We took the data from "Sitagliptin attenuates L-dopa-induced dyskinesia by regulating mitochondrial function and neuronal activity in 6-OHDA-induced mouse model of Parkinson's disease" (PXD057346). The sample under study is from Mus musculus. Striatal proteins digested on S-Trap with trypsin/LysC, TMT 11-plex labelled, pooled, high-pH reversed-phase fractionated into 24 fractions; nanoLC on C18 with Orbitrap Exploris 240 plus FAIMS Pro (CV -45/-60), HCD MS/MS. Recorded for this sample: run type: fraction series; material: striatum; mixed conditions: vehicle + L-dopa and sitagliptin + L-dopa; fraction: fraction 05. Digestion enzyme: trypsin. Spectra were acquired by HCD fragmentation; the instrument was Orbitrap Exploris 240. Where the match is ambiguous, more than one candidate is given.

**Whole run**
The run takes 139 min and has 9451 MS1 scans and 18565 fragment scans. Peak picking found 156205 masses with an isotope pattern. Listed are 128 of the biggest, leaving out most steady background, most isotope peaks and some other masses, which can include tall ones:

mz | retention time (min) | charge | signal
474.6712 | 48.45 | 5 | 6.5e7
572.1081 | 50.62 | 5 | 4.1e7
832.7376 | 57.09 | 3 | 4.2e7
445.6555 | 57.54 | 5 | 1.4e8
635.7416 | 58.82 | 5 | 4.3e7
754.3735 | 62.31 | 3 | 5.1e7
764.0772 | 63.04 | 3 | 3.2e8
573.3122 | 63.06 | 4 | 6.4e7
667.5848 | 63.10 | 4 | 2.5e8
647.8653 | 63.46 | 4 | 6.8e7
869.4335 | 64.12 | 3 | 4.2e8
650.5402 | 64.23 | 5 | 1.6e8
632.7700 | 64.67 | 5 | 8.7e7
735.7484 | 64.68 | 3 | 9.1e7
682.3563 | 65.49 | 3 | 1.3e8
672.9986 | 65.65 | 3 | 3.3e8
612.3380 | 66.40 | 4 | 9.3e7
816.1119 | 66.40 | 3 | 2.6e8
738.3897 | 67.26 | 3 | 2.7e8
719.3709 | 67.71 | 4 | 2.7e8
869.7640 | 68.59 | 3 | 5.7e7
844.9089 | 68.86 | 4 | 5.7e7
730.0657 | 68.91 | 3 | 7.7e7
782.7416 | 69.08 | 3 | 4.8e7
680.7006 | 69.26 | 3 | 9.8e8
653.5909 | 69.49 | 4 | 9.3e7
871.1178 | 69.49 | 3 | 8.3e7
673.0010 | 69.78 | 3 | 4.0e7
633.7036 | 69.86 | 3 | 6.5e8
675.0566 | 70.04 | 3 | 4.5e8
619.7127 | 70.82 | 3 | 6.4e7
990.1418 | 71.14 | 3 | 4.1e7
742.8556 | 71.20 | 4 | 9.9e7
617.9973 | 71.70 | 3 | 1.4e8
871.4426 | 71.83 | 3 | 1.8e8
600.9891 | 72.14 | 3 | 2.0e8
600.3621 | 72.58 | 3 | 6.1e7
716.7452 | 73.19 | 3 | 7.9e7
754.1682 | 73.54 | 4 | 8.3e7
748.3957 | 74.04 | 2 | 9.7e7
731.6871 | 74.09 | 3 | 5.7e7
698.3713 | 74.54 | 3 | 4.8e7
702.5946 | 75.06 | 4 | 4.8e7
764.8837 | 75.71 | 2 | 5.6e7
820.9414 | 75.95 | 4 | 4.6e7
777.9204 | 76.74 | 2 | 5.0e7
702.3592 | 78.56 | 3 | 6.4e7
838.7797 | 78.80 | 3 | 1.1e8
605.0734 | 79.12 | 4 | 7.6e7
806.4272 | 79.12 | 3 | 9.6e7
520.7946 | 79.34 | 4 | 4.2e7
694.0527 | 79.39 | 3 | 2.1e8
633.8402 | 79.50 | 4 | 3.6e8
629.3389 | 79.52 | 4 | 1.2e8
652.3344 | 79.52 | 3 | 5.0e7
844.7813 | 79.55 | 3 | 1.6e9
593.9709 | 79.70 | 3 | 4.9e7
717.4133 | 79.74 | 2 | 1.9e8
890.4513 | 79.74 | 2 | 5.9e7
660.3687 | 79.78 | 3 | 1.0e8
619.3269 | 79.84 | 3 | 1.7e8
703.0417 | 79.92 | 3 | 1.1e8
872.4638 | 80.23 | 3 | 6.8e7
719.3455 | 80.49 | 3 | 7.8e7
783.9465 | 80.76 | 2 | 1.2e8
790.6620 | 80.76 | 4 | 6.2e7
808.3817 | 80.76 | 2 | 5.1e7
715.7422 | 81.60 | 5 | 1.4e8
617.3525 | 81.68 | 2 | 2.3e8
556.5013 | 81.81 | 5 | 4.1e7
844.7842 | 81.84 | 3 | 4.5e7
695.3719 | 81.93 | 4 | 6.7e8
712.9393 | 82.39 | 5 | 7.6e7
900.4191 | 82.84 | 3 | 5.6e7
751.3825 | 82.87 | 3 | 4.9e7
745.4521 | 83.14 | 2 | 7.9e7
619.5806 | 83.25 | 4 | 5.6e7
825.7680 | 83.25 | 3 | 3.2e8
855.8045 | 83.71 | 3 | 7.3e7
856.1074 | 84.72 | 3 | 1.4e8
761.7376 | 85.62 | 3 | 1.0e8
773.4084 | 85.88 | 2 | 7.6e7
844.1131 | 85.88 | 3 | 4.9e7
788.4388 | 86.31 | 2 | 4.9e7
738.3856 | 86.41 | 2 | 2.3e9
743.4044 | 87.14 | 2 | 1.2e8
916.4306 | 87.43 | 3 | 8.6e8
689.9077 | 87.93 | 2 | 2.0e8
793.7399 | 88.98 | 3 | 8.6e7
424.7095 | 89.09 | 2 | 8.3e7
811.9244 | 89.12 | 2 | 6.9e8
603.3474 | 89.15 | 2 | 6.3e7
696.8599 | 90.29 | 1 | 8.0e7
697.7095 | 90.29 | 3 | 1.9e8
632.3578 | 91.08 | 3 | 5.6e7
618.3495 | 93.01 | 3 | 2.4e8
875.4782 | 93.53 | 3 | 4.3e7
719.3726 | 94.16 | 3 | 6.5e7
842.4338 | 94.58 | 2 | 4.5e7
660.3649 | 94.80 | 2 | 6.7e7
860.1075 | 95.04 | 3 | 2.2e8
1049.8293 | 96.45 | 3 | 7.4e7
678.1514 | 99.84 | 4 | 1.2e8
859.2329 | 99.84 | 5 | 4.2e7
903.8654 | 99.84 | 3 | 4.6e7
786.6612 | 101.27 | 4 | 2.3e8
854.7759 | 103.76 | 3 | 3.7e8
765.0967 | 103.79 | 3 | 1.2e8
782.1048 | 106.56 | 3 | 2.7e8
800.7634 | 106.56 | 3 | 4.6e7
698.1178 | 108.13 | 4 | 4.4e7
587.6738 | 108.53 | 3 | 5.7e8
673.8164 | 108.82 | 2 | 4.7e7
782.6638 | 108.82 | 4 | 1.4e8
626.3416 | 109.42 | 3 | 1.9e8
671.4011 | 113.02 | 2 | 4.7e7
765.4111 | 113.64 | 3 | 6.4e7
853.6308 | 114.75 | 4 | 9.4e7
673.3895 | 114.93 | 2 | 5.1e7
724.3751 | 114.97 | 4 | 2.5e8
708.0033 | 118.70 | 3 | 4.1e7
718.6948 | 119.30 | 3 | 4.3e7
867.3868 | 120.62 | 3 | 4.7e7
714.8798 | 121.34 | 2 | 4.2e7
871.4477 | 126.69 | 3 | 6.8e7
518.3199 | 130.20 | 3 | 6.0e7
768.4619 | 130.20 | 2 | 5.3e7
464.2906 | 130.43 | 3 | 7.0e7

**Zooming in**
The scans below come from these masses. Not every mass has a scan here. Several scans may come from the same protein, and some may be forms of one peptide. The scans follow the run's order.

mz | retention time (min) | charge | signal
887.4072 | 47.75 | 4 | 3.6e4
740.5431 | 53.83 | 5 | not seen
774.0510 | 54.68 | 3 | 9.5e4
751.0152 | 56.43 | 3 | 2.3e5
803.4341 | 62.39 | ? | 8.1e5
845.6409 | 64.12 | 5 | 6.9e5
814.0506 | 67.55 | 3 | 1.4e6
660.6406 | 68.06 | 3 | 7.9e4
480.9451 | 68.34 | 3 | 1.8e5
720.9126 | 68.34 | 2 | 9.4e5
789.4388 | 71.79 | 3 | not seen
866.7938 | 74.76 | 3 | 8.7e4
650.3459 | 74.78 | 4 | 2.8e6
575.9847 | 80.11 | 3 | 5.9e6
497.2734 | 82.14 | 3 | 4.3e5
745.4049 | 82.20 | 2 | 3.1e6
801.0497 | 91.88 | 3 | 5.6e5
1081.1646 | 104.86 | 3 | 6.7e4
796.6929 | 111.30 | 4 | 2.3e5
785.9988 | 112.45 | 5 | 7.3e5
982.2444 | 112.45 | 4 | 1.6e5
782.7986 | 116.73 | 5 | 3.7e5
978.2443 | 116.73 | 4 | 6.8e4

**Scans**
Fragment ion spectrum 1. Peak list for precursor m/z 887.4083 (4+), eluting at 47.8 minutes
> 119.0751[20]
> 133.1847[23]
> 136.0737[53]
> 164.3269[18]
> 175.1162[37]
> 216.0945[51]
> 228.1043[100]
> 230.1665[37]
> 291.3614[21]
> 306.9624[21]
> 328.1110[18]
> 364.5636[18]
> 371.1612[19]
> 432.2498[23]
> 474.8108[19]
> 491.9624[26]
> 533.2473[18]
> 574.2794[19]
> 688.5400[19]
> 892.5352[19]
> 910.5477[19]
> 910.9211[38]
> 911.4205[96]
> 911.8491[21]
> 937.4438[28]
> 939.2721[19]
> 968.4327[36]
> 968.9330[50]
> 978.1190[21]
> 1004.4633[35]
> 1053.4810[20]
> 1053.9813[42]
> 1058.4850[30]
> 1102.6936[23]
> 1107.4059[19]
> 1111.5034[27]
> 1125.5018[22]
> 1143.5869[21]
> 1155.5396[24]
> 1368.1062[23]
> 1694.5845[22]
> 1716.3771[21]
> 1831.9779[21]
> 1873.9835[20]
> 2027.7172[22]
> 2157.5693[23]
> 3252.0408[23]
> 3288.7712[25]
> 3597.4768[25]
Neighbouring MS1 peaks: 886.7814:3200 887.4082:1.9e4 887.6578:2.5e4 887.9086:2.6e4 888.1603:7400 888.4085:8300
Potential peptides: no confident match

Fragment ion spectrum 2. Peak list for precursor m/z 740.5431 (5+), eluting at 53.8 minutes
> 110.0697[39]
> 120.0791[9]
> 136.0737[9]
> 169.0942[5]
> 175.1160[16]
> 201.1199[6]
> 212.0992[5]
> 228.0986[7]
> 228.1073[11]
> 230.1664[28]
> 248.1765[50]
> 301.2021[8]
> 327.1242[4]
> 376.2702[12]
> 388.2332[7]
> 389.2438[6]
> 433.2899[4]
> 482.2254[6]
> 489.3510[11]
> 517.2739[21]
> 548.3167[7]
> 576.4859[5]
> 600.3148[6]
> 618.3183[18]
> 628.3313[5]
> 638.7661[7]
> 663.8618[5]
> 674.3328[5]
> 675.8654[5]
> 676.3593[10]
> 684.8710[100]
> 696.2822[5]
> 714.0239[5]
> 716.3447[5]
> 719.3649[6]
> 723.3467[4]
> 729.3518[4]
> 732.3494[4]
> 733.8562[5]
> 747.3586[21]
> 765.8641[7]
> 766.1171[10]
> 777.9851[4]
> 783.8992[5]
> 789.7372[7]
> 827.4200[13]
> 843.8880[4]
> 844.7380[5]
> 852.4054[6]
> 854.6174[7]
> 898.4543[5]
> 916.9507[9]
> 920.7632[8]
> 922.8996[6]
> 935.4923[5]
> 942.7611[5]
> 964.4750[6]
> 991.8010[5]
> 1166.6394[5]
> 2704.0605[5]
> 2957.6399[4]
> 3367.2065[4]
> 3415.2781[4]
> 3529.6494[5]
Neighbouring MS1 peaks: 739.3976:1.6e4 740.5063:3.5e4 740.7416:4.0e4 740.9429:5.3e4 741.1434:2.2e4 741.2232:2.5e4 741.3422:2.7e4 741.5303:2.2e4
Potential peptides: not identified

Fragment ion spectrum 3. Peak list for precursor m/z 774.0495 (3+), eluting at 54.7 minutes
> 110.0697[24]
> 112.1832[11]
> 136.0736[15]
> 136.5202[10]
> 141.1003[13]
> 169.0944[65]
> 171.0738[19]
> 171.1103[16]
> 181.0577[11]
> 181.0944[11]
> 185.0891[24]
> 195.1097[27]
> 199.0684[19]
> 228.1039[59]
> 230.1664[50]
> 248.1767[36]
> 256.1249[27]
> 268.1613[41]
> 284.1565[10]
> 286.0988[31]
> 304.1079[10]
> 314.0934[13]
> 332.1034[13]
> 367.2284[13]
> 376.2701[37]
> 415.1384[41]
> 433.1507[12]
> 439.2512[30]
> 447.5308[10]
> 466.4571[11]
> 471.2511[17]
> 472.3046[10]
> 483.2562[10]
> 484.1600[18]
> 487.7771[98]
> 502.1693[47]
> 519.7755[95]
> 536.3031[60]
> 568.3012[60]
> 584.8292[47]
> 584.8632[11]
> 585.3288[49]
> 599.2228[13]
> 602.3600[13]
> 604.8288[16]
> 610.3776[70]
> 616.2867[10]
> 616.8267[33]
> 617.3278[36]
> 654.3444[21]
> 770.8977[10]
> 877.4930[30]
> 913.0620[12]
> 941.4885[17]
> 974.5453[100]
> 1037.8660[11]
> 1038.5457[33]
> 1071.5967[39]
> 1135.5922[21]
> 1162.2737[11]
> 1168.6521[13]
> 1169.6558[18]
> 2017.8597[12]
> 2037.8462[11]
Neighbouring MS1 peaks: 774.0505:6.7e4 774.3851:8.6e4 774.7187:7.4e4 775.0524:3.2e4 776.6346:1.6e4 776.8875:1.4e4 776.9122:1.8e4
Potential peptides:
1. [Acetyl]-SSDTSPAVVTTPPPPSM[Oxidation]PHK[TMT6plex] (confidence 0.90)
Protein: Gamma-adducin (Add3, Q9QYB5)
Fragment annotation:
110.0697	imm. H
199.0684	b2-H2O
230.1664	cleaved tag
256.1249	internal SPA
268.1613	internal PAV
304.1079	a3
314.0934	b3-H2O
332.1034	b3
367.2284	internal PAVV
376.2701	y1
415.1384	b4-H2O
433.1507	b4
439.2512	y6-CH4SO++
471.2511	y6++
487.7771	y7-CH4SO++
502.1693	b5-H2O
519.7755	y7++
536.3031	y8-CH4SO++
568.3012	y8++
584.8292	y9-CH4SO++
585.3288	y9-CH4SO++ iso1
599.2228	b6-H2O
610.3776	y3
616.8267	y9++
617.3278	y9++ iso1
877.4930	y6-CH4SO
941.4885	y6
974.5453	y7-CH4SO
1038.5457	y7
1071.5967	y8-CH4SO
1135.5922	y8
1168.6521	y9-CH4SO
1169.6558	y9-CH4SO iso1

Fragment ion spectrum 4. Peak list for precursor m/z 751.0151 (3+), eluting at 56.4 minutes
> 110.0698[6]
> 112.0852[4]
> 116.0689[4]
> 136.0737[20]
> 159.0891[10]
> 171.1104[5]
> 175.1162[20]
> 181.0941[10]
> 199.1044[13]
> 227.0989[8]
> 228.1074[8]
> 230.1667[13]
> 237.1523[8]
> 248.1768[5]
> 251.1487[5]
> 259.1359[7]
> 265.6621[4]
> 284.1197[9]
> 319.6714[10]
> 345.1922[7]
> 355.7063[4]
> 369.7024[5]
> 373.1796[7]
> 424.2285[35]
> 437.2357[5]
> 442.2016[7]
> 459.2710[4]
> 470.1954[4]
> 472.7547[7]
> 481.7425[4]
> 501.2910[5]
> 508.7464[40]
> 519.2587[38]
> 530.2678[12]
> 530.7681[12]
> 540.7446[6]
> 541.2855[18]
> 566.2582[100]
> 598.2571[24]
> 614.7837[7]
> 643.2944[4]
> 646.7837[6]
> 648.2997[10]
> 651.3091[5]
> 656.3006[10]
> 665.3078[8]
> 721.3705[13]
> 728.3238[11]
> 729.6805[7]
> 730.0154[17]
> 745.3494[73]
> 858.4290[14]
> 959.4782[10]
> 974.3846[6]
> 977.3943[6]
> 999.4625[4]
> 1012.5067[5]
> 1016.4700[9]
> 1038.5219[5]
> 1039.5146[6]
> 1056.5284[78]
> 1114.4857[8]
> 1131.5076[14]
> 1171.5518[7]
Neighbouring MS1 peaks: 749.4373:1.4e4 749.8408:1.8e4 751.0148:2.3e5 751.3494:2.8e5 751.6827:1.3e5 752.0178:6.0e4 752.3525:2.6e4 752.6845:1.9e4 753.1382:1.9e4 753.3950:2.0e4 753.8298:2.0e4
Potential peptides:
1. [TMT6plex]-DRGPM[Oxidation]YDDPTLPEGWTR (confidence 0.99)
Protein: Methyl-CpG-binding protein 2 (Mecp2, Q9Z2D6)
Fragment annotation:
112.0852	imm. R-NH3
136.0737	imm. Y
159.0891	imm. W
171.1104	internal PT-CO
175.1162	y1
181.0941	internal PT-H2O
199.1044	internal PT
227.0989	internal PE
230.1667	cleaved tag
251.1487	b2++
259.1359	y2-NH3
284.1197	internal PEG
319.6714	b4-NH3++
345.1922	b1
373.1796	y6++
470.1954	internal PEGW
501.2910	b2
519.2587	y4
540.7446	b7++
541.2855	b3-NH3
598.2571	b8++
646.7837	b9++
648.2997	y5
728.3238	y6-NH3
729.6805	prec-CH4SO+++
730.0154	prec-CH4SO+++ iso1
745.3494	y6
858.4290	y7
959.4782	y8
1038.5219	y9-H2O
1056.5284	y9
1131.5076	b8-CH4SO
1171.5518	y10

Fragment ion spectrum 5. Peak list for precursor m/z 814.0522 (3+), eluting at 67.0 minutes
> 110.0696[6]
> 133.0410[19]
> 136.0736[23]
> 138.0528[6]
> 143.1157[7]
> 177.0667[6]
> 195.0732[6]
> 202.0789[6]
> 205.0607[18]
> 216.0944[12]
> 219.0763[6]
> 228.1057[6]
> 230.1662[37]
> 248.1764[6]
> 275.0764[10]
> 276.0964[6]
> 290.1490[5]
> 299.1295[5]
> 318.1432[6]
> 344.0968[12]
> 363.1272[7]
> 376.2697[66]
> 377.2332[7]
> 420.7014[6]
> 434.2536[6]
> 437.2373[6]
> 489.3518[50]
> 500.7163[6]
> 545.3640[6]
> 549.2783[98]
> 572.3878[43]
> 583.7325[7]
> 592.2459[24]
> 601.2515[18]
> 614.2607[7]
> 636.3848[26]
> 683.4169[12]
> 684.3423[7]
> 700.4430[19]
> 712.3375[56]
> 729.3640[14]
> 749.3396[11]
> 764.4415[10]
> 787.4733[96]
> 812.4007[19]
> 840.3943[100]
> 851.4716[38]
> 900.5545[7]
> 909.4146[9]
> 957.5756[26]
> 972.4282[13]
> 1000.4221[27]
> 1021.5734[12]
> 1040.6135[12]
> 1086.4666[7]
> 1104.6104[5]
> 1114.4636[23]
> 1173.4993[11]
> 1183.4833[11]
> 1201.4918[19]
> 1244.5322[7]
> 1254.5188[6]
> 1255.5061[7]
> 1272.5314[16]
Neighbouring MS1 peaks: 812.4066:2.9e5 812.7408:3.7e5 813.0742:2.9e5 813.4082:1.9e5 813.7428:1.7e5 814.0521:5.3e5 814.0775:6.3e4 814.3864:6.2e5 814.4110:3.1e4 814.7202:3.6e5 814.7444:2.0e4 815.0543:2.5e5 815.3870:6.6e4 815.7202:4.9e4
Potential peptides:
1. [TMT6plex]-FGDYQC[Carbamidomethyl]NSAM[Oxidation]GISQM[Oxidation]LK[TMT6plex] (confidence 0.99)
Protein: Arginine--tRNA ligase, cytoplasmic (Rars1, Q9D0I9)
Fragment annotation:
133.0410	imm. C(cam)
136.0736	imm. Y
177.0667	internal M[Oxidation]G-CO
202.0789	internal NS
205.0607	internal M[Oxidation]G
216.0944	internal SQ
219.0763	internal AM[Oxidation]
230.1662	cleaved tag
275.0764	internal C[Carbamidomethyl]N
276.0964	internal QM[Oxidation]
318.1432	internal M[Oxidation]GI
363.1272	internal SQM[Oxidation]
376.2697	y1
377.2332	b1
434.2536	b2
489.3518	y2
549.2783	b3
572.3878	y3-CH4SO
636.3848	y3
684.3423	a4
700.4430	y4-CH4SO
712.3375	b4
764.4415	y4
787.4733	y5-CH4SO
812.4007	a5
840.3943	b5
851.4716	y5
900.5545	y6-CH4SO
957.5756	y7-CH4SO
972.4282	a6
1000.4221	b6
1021.5734	y7
1086.4666	a7
1104.6104	y8-CH4SO
1114.4636	b7
1173.4993	a8
1183.4833	b8-H2O
1201.4918	b8
1244.5322	a9
1254.5188	b9-H2O
1255.5061	b9-NH3
1272.5314	b9

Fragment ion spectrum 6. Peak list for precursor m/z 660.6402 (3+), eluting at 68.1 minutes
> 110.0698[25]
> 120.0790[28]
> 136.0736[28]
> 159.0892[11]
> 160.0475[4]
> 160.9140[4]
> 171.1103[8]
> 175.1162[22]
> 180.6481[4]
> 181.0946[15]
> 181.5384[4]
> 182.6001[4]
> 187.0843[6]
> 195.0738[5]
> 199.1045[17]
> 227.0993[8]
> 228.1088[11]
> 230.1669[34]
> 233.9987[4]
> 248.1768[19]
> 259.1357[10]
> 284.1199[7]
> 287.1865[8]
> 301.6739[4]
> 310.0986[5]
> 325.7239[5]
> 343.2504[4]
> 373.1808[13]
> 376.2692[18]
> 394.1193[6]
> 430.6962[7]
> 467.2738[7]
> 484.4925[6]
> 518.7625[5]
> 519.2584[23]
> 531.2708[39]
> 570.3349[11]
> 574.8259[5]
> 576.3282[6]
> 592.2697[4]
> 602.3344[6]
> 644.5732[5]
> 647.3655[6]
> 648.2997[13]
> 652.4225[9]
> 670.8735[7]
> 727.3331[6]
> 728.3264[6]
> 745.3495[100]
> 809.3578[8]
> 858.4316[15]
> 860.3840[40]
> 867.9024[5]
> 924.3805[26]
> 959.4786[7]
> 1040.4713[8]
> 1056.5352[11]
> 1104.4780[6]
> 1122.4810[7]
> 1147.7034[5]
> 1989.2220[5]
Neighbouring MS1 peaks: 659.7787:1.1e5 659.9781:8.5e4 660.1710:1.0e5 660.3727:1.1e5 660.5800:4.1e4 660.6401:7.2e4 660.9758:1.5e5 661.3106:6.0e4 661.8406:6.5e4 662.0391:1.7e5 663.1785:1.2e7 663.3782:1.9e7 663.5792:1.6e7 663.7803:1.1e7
Relative to scan 4, the neutral mass is about 271.12 Da lighter. Recurring here: that scan's y1, y4, y5, y6, y6++, y7, y8 and y9.
Potential peptides:
1. [TMT6plex]-GPM[Oxidation]YDDPTLPEGWTR (confidence 0.99)
Protein: Methyl-CpG-binding protein 2 (Mecp2, Q9Z2D6)
Fragment annotation:
136.0736	imm. Y
159.0892	imm. W
171.1103	internal PT-CO
175.1162	y1
181.0946	internal PT-H2O
199.1045	internal PT
227.0993	internal PE
230.1669	cleaved tag
259.1357	y2-NH3
284.1199	internal PEG
287.1865	b1
373.1808	y6++
394.1193	internal YDD
467.2738	b3-CH4SO
519.2584	y4
531.2708	b3
648.2997	y5
727.3331	y6-H2O
728.3264	y6-NH3
745.3495	y6
809.3578	b5
858.4316	y7
860.3840	b6-CH4SO
924.3805	b6
959.4786	y8
1056.5352	y9
1104.4780	b8-H2O
1122.4810	b8

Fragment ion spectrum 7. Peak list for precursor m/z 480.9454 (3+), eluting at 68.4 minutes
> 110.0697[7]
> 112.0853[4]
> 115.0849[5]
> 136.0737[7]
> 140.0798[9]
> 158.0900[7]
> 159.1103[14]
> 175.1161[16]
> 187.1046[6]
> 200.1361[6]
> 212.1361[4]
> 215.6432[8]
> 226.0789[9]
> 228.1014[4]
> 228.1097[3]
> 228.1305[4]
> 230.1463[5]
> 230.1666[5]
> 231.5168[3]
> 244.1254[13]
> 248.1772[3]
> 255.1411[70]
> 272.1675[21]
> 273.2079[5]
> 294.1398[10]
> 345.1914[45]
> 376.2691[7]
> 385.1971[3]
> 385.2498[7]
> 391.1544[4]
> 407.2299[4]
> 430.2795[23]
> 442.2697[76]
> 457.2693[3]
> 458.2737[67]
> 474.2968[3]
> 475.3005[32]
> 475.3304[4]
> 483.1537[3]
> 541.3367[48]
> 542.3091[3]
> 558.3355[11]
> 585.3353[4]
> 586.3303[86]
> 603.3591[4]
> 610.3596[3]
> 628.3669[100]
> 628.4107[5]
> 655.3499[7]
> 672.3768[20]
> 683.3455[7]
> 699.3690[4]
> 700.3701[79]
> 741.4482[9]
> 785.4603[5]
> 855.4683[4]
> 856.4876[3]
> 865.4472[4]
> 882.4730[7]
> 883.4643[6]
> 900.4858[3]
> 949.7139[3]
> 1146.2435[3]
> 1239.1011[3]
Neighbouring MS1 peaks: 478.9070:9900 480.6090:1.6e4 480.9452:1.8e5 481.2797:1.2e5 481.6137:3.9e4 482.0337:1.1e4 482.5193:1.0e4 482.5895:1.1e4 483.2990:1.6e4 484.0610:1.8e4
Potential peptides:
1. [TMT6plex]-DIQNLSVGLPR (confidence 0.99)
Protein: Cyclin-dependent kinase-like 5 (Cdkl5, Q3UTQ8)
Fragment annotation:
112.0853	imm. R-NH3
158.0900	y1-NH3
159.1103	internal SV-CO
175.1161	y1
187.1046	internal SV
200.1361	internal NL-CO
228.1305	internal NL
230.1666	cleaved tag
244.1254	internal SVG
255.1411	y2-NH3
272.1675	y2
345.1914	b1
385.2498	y3
430.2795	a2
442.2697	y4
458.2737	b2
541.3367	y5
558.3355	a3
586.3303	b3
610.3596	y6-H2O
628.3669	y6
672.3768	a4
683.3455	b4-NH3
700.3701	b4
741.4482	y7
882.4730	b6-H2O
883.4643	b6-NH3
900.4858	b6

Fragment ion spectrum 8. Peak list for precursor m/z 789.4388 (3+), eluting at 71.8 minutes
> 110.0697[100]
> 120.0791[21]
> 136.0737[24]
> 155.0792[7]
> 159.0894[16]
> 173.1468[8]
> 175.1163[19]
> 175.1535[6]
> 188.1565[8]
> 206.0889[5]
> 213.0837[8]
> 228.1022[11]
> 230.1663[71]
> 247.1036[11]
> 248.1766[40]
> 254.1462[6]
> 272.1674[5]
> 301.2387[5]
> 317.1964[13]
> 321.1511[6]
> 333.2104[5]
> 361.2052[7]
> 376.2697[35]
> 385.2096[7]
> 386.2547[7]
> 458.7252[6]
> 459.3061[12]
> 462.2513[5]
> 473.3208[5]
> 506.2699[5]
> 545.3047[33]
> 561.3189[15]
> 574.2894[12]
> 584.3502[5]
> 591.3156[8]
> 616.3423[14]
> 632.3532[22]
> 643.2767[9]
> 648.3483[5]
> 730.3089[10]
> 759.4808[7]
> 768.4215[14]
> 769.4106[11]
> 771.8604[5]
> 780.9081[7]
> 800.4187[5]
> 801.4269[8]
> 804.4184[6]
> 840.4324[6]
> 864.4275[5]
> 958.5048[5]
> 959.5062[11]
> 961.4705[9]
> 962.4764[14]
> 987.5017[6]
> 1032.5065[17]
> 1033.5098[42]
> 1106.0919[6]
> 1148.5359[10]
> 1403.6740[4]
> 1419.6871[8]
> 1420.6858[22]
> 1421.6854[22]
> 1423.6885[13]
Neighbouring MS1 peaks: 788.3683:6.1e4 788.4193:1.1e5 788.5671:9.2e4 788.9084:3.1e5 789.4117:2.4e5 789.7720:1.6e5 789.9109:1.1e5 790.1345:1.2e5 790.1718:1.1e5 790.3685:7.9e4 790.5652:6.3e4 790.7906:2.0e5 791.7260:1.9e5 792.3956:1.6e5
Potential peptides:
1. [TMT6plex]-MQFEQK[TMT6plex]EIDAALQK[TMT6plex] (confidence 0.60)
Protein: Nexilin (Nexn, A0A0G2JEX1), if the peptide is right
Fragment annotation:
120.0791	imm. F
333.2104	a1
361.2052	b1
376.2697	y1
759.4808	y5
804.4184	b9++

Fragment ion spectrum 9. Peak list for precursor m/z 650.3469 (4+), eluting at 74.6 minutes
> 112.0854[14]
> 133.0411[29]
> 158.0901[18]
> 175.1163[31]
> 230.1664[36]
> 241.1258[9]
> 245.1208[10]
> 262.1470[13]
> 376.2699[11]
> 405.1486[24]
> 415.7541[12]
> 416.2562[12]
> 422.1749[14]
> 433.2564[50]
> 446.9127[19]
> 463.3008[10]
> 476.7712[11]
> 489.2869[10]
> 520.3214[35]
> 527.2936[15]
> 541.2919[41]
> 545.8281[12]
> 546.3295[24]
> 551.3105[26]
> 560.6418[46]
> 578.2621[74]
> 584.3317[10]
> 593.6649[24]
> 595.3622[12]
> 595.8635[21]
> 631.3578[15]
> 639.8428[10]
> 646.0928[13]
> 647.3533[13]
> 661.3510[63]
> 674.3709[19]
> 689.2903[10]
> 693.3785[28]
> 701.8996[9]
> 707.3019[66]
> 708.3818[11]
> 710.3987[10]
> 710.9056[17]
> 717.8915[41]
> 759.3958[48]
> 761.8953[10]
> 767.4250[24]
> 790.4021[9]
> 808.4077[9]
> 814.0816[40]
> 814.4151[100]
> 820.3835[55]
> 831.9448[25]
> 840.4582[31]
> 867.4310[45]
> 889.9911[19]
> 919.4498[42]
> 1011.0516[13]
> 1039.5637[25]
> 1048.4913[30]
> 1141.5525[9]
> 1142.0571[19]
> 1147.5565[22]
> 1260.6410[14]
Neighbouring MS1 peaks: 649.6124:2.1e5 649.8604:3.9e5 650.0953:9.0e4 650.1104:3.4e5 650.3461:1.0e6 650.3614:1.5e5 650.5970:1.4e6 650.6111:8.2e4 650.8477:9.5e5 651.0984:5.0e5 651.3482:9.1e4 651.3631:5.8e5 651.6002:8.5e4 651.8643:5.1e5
Potential peptides:
1. [TMT6plex]-YK[TMT6plex]DSETRLVEVLEGVC[Carbamidomethyl]SR (confidence 0.99)
Protein: Protein disulfide isomerase Creld1 (Creld1, Q91XD7)
Fragment annotation:
112.0854	imm. R-NH3
133.0411	imm. C(cam)
158.0901	y1-NH3
175.1163	y1
230.1664	cleaved tag
245.1208	y2-NH3
262.1470	y2
405.1486	y3-NH3
422.1749	y3
433.2564	b3++
446.9127	b7+++
476.7712	b4++
541.2919	b5++
560.6418	b10+++
578.2621	y5
593.6649	b11+++
631.3578	b12+++
646.0928	prec-NH3++++
661.3510	b7-NH3++
674.3709	b13+++
689.2903	y6-H2O
693.3785	b14+++
707.3019	y6
717.8915	b8-NH3++
759.3958	y13++
767.4250	b9-NH3++
820.3835	y7
831.9448	b10-NH3++
840.4582	b10++
867.4310	y15++
889.9911	b11++
919.4498	y8
1011.0516	b13++
1039.5637	b14++
1048.4913	y9
1147.5565	y10
1260.6410	y11

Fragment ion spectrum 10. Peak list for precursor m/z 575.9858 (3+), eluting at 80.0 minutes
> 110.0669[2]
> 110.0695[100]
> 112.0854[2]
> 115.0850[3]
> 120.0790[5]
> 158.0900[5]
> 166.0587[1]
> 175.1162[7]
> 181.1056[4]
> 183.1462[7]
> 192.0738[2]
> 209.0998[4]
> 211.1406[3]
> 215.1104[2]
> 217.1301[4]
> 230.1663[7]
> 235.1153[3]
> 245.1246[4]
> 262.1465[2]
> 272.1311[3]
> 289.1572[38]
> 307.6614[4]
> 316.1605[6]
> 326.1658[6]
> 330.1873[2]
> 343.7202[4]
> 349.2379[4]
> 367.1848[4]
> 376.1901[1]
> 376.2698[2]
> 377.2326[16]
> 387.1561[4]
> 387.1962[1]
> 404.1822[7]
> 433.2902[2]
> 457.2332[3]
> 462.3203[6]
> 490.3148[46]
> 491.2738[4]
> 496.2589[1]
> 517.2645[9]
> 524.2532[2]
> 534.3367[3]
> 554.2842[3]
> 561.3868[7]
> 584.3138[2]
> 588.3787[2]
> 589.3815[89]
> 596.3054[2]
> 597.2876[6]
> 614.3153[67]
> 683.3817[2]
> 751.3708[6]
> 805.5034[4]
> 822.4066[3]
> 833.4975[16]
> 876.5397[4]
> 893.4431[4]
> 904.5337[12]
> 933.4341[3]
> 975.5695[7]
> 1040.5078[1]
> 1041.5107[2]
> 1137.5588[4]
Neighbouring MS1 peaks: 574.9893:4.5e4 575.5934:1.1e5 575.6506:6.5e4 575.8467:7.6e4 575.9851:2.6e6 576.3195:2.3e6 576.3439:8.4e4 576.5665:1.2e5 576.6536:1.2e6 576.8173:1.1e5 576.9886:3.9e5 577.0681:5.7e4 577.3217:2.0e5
Potential peptides:
1. [TMT6plex]-FLVPFAAHPLDGGR (confidence 0.99)
Protein: Transmembrane protein 132A (Tmem132a, Q922P8)
Fragment annotation:
110.0695	imm. H
112.0854	imm. R-NH3
120.0790	imm. F
158.0900	y1-NH3
175.1162	y1
181.1056	internal AH-CO
183.1462	internal PL-CO
209.0998	internal AH
211.1406	internal PL
215.1104	y2-NH3
217.1301	internal PF-CO
230.1663	cleaved tag
235.1153	internal HP
245.1246	internal PF
272.1311	y3-NH3
289.1572	y3
307.6614	y6++
316.1605	internal PFA
326.1658	internal PLD
349.2379	a1
367.1848	y7-H2O++
376.1901	y7++
377.2326	b1
387.1561	y4-NH3
387.1962	internal PFAA
404.1822	y4
462.3203	a2
490.3148	b2
517.2645	y5
524.2532	internal PFAAH
561.3868	a3
589.3815	b3
596.3054	y6-H2O
597.2876	y6-NH3
614.3153	y6
751.3708	y7
805.5034	a5
822.4066	y8
833.4975	b5
876.5397	a6
893.4431	y9
904.5337	b6
975.5695	b7
1040.5078	y10
1041.5107	y10 iso1
1137.5588	y11

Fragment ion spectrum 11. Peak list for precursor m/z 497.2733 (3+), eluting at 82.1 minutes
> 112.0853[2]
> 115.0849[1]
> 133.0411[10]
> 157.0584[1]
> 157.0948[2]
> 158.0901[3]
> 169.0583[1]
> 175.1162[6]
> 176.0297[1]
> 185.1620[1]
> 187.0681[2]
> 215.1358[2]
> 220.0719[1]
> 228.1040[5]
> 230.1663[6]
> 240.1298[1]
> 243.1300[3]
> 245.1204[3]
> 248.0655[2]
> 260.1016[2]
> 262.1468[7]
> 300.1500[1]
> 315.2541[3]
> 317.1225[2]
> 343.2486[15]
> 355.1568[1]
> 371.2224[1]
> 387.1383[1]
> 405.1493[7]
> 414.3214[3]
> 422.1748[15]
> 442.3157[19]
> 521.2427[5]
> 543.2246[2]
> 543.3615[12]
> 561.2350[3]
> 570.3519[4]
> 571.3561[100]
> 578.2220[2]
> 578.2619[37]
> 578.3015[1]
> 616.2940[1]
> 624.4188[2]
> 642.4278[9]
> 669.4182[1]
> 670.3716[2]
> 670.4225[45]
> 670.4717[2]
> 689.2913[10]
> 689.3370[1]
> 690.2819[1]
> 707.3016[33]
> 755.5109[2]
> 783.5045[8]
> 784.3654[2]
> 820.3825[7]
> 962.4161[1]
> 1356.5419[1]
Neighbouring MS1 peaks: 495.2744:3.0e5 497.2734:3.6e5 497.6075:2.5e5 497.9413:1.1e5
Compared with scan 9, this peptide measures about 1108.56 Da lighter. The peaks in common include scan 9's y1, y2, y3, y5, y6 and y7.
Potential peptides:
1. [TMT6plex]-LVEVLEGVC[Carbamidomethyl]SR (confidence 0.99)
Protein: Protein disulfide isomerase Creld1 (Creld1, Q91XD7)
Fragment annotation:
112.0853	imm. R-NH3
133.0411	imm. C(cam)
157.0948	internal GV
158.0901	y1-NH3
169.0583	internal EG-H2O
175.1162	y1
187.0681	internal EG
215.1358	internal LE-CO
220.0719	internal C[Carbamidomethyl]S-CO
230.1663	cleaved tag
243.1300	internal LE
245.1204	y2-NH3
248.0655	internal C[Carbamidomethyl]S
260.1016	internal VC[Carbamidomethyl]
262.1468	y2
300.1500	internal LEG
315.2541	a1
317.1225	internal GVC[Carbamidomethyl]
343.2486	b1
405.1493	y3-NH3
414.3214	a2
422.1748	y3
442.3157	b2
521.2427	y4
543.3615	a3
561.2350	y5-NH3
571.3561	b3
578.2619	y5
642.4278	a4
670.4225	b4
689.2913	y6-H2O
690.2819	y6-NH3
707.3016	y6
755.5109	a5
783.5045	b5
820.3825	y7

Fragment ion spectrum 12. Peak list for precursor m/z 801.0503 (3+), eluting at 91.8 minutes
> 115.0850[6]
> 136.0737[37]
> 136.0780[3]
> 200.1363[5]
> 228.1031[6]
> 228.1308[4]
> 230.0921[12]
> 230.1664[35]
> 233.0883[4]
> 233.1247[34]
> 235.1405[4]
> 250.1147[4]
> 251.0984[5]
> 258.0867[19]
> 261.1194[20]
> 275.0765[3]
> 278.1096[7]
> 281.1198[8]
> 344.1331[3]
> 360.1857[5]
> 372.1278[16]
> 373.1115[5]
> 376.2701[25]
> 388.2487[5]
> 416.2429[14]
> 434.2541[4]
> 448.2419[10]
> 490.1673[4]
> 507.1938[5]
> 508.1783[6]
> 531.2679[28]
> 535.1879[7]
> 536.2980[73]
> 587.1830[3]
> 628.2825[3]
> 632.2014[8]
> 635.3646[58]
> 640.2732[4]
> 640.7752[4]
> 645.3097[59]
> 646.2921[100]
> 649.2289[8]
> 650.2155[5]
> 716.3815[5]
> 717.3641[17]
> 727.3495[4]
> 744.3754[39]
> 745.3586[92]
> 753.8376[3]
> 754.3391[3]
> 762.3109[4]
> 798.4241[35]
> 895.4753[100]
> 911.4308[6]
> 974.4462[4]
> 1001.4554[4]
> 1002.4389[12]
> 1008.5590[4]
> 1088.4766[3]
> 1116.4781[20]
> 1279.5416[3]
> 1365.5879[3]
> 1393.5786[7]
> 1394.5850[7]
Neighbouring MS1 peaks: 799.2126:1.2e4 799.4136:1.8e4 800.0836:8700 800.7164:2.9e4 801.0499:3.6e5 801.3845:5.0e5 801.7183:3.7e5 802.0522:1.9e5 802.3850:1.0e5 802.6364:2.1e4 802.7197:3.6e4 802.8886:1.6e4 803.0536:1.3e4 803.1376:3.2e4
Potential peptides:
1. [TMT6plex]-WN[Deamidated]DVPC[Carbamidomethyl]NYNLPYVC[Carbamidomethyl]K[TMT6plex] (confidence 0.95)
Protein: Neurocan core protein (Ncan, P55066)
Fragment annotation:
136.0737	imm. Y
200.1363	internal NL-CO
228.1308	internal NL
230.0921	internal PC[Carbamidomethyl]-CO
230.1664	cleaved tag
233.1247	internal PY-CO
250.1147	internal NY-CO
258.0867	internal PC[Carbamidomethyl]
261.1194	internal PY
275.0765	internal C[Carbamidomethyl]N
278.1096	internal NY
360.1857	internal PYV
372.1278	internal PC[Carbamidomethyl]N
376.2701	y1
388.2487	a1
416.2429	b1
448.2419	y5++
531.2679	b2
535.1879	internal PC[Carbamidomethyl]NY
536.2980	y2
628.2825	b3-H2O
635.3646	y3
646.2921	b3
649.2289	internal PC[Carbamidomethyl]NYN
717.3641	a4
727.3495	b4-H2O
745.3586	b4
762.3109	internal PC[Carbamidomethyl]NYNL
798.4241	y4
895.4753	y5
974.4462	a6
1002.4389	b6
1008.5590	y6
1116.4781	b7
1279.5416	b8
1365.5879	a9
1393.5786	b9
1394.5850	b9 iso1

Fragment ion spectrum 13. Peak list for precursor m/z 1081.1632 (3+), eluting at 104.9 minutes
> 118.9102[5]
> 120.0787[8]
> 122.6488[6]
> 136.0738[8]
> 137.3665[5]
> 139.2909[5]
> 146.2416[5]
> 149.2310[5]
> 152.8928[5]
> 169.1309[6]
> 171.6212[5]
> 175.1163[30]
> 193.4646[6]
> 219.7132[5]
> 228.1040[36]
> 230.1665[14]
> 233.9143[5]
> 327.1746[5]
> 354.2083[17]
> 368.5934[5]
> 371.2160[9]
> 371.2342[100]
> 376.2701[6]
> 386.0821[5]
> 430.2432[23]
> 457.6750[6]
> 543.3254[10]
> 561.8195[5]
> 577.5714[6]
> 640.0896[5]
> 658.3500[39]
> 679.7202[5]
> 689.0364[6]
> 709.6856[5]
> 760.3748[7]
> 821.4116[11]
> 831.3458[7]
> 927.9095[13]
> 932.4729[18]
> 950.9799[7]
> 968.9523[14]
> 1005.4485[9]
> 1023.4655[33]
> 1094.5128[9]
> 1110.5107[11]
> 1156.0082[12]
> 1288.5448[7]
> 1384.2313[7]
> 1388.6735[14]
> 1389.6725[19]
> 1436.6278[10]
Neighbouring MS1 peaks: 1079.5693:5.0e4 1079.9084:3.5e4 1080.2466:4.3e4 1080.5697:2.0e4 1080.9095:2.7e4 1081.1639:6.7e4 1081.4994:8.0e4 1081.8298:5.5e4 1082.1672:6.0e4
Potential peptides:
1. [TMT6plex]-AEIDYSDAPDEFRDPLMDTLMTDPVR (confidence 0.90)
Protein: Ubiquitin conjugation factor E4 B (Ube4b, Q9ES00)
Fragment annotation:
120.0787	imm. F
136.0738	imm. Y
175.1163	y1
230.1665	cleaved tag
354.2083	y3-NH3
371.2342	y3
430.2432	b2
543.3254	b3
658.3500	b4
821.4116	b5
932.4729	y8
1005.4485	b7-H2O
1023.4655	b7
1094.5128	b8
1388.6735	y12
1389.6725	y12 iso1

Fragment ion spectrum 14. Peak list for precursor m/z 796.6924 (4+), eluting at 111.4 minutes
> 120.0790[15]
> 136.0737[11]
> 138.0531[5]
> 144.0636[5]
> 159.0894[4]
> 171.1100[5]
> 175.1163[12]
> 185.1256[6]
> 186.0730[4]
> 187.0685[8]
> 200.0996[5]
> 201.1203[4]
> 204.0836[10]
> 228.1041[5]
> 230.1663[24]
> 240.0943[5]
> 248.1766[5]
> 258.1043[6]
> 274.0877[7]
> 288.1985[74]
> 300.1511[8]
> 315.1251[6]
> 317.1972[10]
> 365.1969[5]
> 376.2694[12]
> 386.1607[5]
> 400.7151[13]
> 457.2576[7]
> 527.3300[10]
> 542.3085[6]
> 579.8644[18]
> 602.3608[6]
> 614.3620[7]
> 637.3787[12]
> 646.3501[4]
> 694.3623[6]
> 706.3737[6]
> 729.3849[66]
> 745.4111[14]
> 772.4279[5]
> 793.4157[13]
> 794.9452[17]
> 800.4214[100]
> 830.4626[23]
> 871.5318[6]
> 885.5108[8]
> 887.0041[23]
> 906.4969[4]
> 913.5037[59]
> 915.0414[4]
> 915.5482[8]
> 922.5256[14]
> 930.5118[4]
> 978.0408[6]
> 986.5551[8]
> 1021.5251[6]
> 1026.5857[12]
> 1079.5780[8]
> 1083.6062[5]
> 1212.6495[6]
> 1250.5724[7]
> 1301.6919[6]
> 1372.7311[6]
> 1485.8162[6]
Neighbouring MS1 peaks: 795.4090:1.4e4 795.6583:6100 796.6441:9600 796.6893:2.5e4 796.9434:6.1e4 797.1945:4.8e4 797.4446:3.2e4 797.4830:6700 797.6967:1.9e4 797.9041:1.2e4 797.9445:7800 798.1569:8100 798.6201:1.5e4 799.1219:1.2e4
Potential peptides:
1. [TMT6plex]-SPLSDAILGEQALAVTDDK[TMT6plex]VSVLDLR (confidence 0.99)
Protein: Transmembrane protein 132A (Tmem132a, Q922P8)
Fragment annotation:
171.1100	internal LG
175.1163	y1
185.1256	internal AI
187.0685	internal DA
200.0996	internal QA
201.1203	internal LS
230.1663	cleaved tag
240.0943	internal EQ-H2O
258.1043	internal EQ
288.1985	y2
300.1511	internal DAI
315.1251	internal GEQ
317.1972	b1
386.1607	internal GEQA
527.3300	b3
579.8644	y8++
614.3620	b4
637.3787	y9++
729.3849	b5
745.4111	y11++
772.4279	a6
794.9452	y12++
800.4214	b6
830.4626	y13++
885.5108	a7
887.0041	y14++
913.5037	b7
922.5256	y15++
978.0408	y16-NH3++
986.5551	y16++
1026.5857	b8
1079.5780	y18++
1083.6062	b9
1212.6495	b10

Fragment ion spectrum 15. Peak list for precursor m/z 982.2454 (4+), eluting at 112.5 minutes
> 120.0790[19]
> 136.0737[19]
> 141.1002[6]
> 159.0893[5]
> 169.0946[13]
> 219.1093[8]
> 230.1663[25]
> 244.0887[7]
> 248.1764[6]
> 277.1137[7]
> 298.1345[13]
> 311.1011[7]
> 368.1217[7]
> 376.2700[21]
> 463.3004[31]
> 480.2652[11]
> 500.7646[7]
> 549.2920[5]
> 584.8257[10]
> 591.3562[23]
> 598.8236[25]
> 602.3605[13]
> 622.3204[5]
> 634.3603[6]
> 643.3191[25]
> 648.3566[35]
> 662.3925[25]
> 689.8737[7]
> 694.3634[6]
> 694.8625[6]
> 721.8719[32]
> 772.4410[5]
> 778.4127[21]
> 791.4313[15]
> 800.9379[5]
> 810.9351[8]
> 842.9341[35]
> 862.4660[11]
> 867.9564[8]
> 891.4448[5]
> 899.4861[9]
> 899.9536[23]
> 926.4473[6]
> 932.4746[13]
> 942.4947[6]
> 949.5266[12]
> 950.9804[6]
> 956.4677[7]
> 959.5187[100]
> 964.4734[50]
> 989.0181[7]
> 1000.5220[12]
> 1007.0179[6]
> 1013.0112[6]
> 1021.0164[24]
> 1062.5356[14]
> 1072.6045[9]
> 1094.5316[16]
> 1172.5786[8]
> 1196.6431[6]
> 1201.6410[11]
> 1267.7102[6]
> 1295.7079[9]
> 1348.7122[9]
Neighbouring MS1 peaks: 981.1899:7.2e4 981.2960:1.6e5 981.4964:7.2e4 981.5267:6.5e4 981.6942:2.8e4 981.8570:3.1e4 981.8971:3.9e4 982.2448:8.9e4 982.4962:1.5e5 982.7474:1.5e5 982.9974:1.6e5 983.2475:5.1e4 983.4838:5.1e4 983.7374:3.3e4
Potential peptides:
1. [TMT6plex]-SAIRDNNPVVM[Oxidation]LENELM[Oxidation]YGVAFELPAEAQSK[TMT6plex] (confidence 0.99)
Protein: Pyruvate dehydrogenase E1 component subunit beta, mitochondrial (Pdhb, Q9D051)
Fragment annotation:
120.0790	imm. F
136.0737	imm. Y
141.1002	internal PA-CO
169.0946	internal PA
219.1093	internal AF
230.1663	cleaved tag
244.0887	internal EN
277.1137	internal FE
298.1345	internal PAE
311.1011	internal M[Oxidation]Y
368.1217	internal M[Oxidation]YG
376.2700	y1
463.3004	y2
480.2652	y7++
500.7646	b7++
549.2920	b8++
591.3562	y3
598.8236	b9++
648.3566	b10++
662.3925	y4
721.8719	b11++
772.4410	b5
778.4127	b12++
791.4313	y5
842.9341	b13++
862.4660	y6
891.4448	b14-NH3++
899.9536	b14++
942.4947	y7-NH3
959.5187	y7
964.4734	b15++
1000.5220	b7
1021.0164	b16++
1072.6045	y8
1094.5316	b17++
1196.6431	b9
1201.6410	y9
1267.7102	a10
1295.7079	b10
1348.7122	y10

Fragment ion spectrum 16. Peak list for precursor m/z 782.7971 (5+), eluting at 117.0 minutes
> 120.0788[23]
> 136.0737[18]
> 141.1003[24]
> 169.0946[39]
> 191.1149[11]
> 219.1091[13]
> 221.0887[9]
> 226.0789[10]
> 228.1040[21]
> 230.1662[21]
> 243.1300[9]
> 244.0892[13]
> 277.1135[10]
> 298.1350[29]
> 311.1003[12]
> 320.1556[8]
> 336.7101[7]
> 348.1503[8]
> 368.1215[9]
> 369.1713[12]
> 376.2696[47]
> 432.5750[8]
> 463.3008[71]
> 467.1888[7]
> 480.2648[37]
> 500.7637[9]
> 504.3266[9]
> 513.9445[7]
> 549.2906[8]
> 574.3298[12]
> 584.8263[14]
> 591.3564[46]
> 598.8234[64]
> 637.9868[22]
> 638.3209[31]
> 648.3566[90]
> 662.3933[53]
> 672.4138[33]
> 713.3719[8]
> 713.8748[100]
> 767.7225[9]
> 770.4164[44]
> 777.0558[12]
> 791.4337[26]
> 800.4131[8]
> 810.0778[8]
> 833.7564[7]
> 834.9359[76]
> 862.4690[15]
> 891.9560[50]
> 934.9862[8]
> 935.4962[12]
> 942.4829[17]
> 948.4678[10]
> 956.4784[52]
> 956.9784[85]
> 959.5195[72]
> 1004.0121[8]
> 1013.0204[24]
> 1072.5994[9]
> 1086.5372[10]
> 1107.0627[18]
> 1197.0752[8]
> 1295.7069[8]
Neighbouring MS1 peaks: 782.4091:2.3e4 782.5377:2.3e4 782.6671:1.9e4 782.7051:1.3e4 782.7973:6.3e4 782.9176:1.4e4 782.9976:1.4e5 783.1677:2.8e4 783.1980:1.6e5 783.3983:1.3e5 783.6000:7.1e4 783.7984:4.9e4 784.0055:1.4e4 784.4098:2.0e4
Relative to scan 15, the neutral mass is about 16.00 Da lighter. Recurring here: scan 15's y2, y3, y4, y5, y6, y7, y7++ and y8. Shifted by that mass, divided by the ion's charge: that scan's b11++ to 713.8748, b12++ to 770.4164, b13++ to 834.9359, b14++ to 891.9560, b15++ to 956.4784.
Potential peptides:
1. [TMT6plex]-SAIRDNNPVVMLENELM[Oxidation]YGVAFELPAEAQSK[TMT6plex] (confidence 0.99)
Protein: Pyruvate dehydrogenase E1 component subunit beta, mitochondrial (Pdhb, Q9D051)
Fragment annotation:
120.0788	imm. F
136.0737	imm. Y
141.1003	internal PA-CO
169.0946	internal PA
191.1149	internal AF-CO
219.1091	internal AF
221.0887	internal YG
226.0789	internal EN-H2O
230.1662	cleaved tag
243.1300	internal LE
244.0892	internal EN
277.1135	internal FE
298.1350	internal PAE
311.1003	internal M[Oxidation]Y
320.1556	internal YGV
348.1503	internal AFE
368.1215	internal M[Oxidation]YG
369.1713	internal PAEA
376.2696	y1
463.3008	y2
467.1888	internal M[Oxidation]YGV
480.2648	y7++
500.7637	b7++
549.2906	b8++
574.3298	y3-NH3
591.3564	y3
598.8234	b9++
648.3566	b10++
662.3933	y4
713.8748	b11++
770.4164	b12++
791.4337	y5
834.9359	b13++
862.4690	y6
891.9560	b14++
956.4784	b15++
956.9784	b15++ iso1
959.5195	y7
1004.0121	b16-H2O++
1013.0204	b16++
1072.5994	y8
1086.5372	b17++
1295.7069	b10

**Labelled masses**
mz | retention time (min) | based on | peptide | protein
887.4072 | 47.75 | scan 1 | not assigned | -
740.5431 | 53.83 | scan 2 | not assigned | -
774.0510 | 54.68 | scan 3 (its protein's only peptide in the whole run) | [Acetyl]-SSDTSPAVVTTPPPPSM[Oxidation]PHK[TMT6plex] | Add3 (rests on one peptide)
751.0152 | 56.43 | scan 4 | [TMT6plex]-DRGPM[Oxidation]YDDPTLPEGWTR | Mecp2
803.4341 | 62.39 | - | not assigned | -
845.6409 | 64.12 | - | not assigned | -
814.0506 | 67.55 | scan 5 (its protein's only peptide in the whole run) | [TMT6plex]-FGDYQC[Carbamidomethyl]NSAM[Oxidation]GISQM[Oxidation]LK[TMT6plex] | Rars1 (rests on one peptide)
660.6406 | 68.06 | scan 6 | [TMT6plex]-GPM[Oxidation]YDDPTLPEGWTR | Mecp2
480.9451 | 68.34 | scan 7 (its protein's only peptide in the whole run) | [TMT6plex]-DIQNLSVGLPR | Cdkl5 (rests on one peptide)
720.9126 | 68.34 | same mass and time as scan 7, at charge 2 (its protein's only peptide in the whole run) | [TMT6plex]-DIQNLSVGLPR | Cdkl5 (rests on one peptide)
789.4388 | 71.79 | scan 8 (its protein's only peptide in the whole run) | [TMT6plex]-MQFEQK[TMT6plex]EIDAALQK[TMT6plex] (uncertain) | Nexn, if the peptide is right (rests on one peptide)
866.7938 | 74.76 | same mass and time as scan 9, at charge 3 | [TMT6plex]-YK[TMT6plex]DSETRLVEVLEGVC[Carbamidomethyl]SR | Creld1
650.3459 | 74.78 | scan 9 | [TMT6plex]-YK[TMT6plex]DSETRLVEVLEGVC[Carbamidomethyl]SR | Creld1
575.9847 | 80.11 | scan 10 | [TMT6plex]-FLVPFAAHPLDGGR | Tmem132a
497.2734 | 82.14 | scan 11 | [TMT6plex]-LVEVLEGVC[Carbamidomethyl]SR | Creld1
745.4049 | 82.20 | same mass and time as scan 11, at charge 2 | [TMT6plex]-LVEVLEGVC[Carbamidomethyl]SR | Creld1
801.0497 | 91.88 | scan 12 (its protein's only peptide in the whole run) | [TMT6plex]-WN[Deamidated]DVPC[Carbamidomethyl]NYNLPYVC[Carbamidomethyl]K[TMT6plex] | Ncan (rests on one peptide)
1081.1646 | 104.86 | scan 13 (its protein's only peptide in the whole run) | [TMT6plex]-AEIDYSDAPDEFRDPLMDTLMTDPVR | Ube4b (rests on one peptide)
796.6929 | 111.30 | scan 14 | [TMT6plex]-SPLSDAILGEQALAVTDDK[TMT6plex]VSVLDLR | Tmem132a
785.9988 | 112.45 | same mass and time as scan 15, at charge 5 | [TMT6plex]-SAIRDNNPVVM[Oxidation]LENELM[Oxidation]YGVAFELPAEAQSK[TMT6plex] | Pdhb
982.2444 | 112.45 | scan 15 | [TMT6plex]-SAIRDNNPVVM[Oxidation]LENELM[Oxidation]YGVAFELPAEAQSK[TMT6plex] | Pdhb
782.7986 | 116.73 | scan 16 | [TMT6plex]-SAIRDNNPVVMLENELM[Oxidation]YGVAFELPAEAQSK[TMT6plex] | Pdhb
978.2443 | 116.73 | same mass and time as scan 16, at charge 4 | [TMT6plex]-SAIRDNNPVVMLENELM[Oxidation]YGVAFELPAEAQSK[TMT6plex] | Pdhb

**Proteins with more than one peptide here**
- Scans 4 and 6: 2 peptides of Methyl-CpG-binding protein 2 (Mecp2, Q9Z2D6). These scans cover residues 90-106 of its 484 residues.
- Scans 9 and 11: 2 peptides of Protein disulfide isomerase Creld1 (Creld1, Q91XD7). These scans cover residues 83-100 of its 420 residues.
- Scans 10 and 14: 2 peptides of Transmembrane protein 132A (Tmem132a, Q922P8). These scans cover residues 545-558 and 610-635 of its 1018 residues.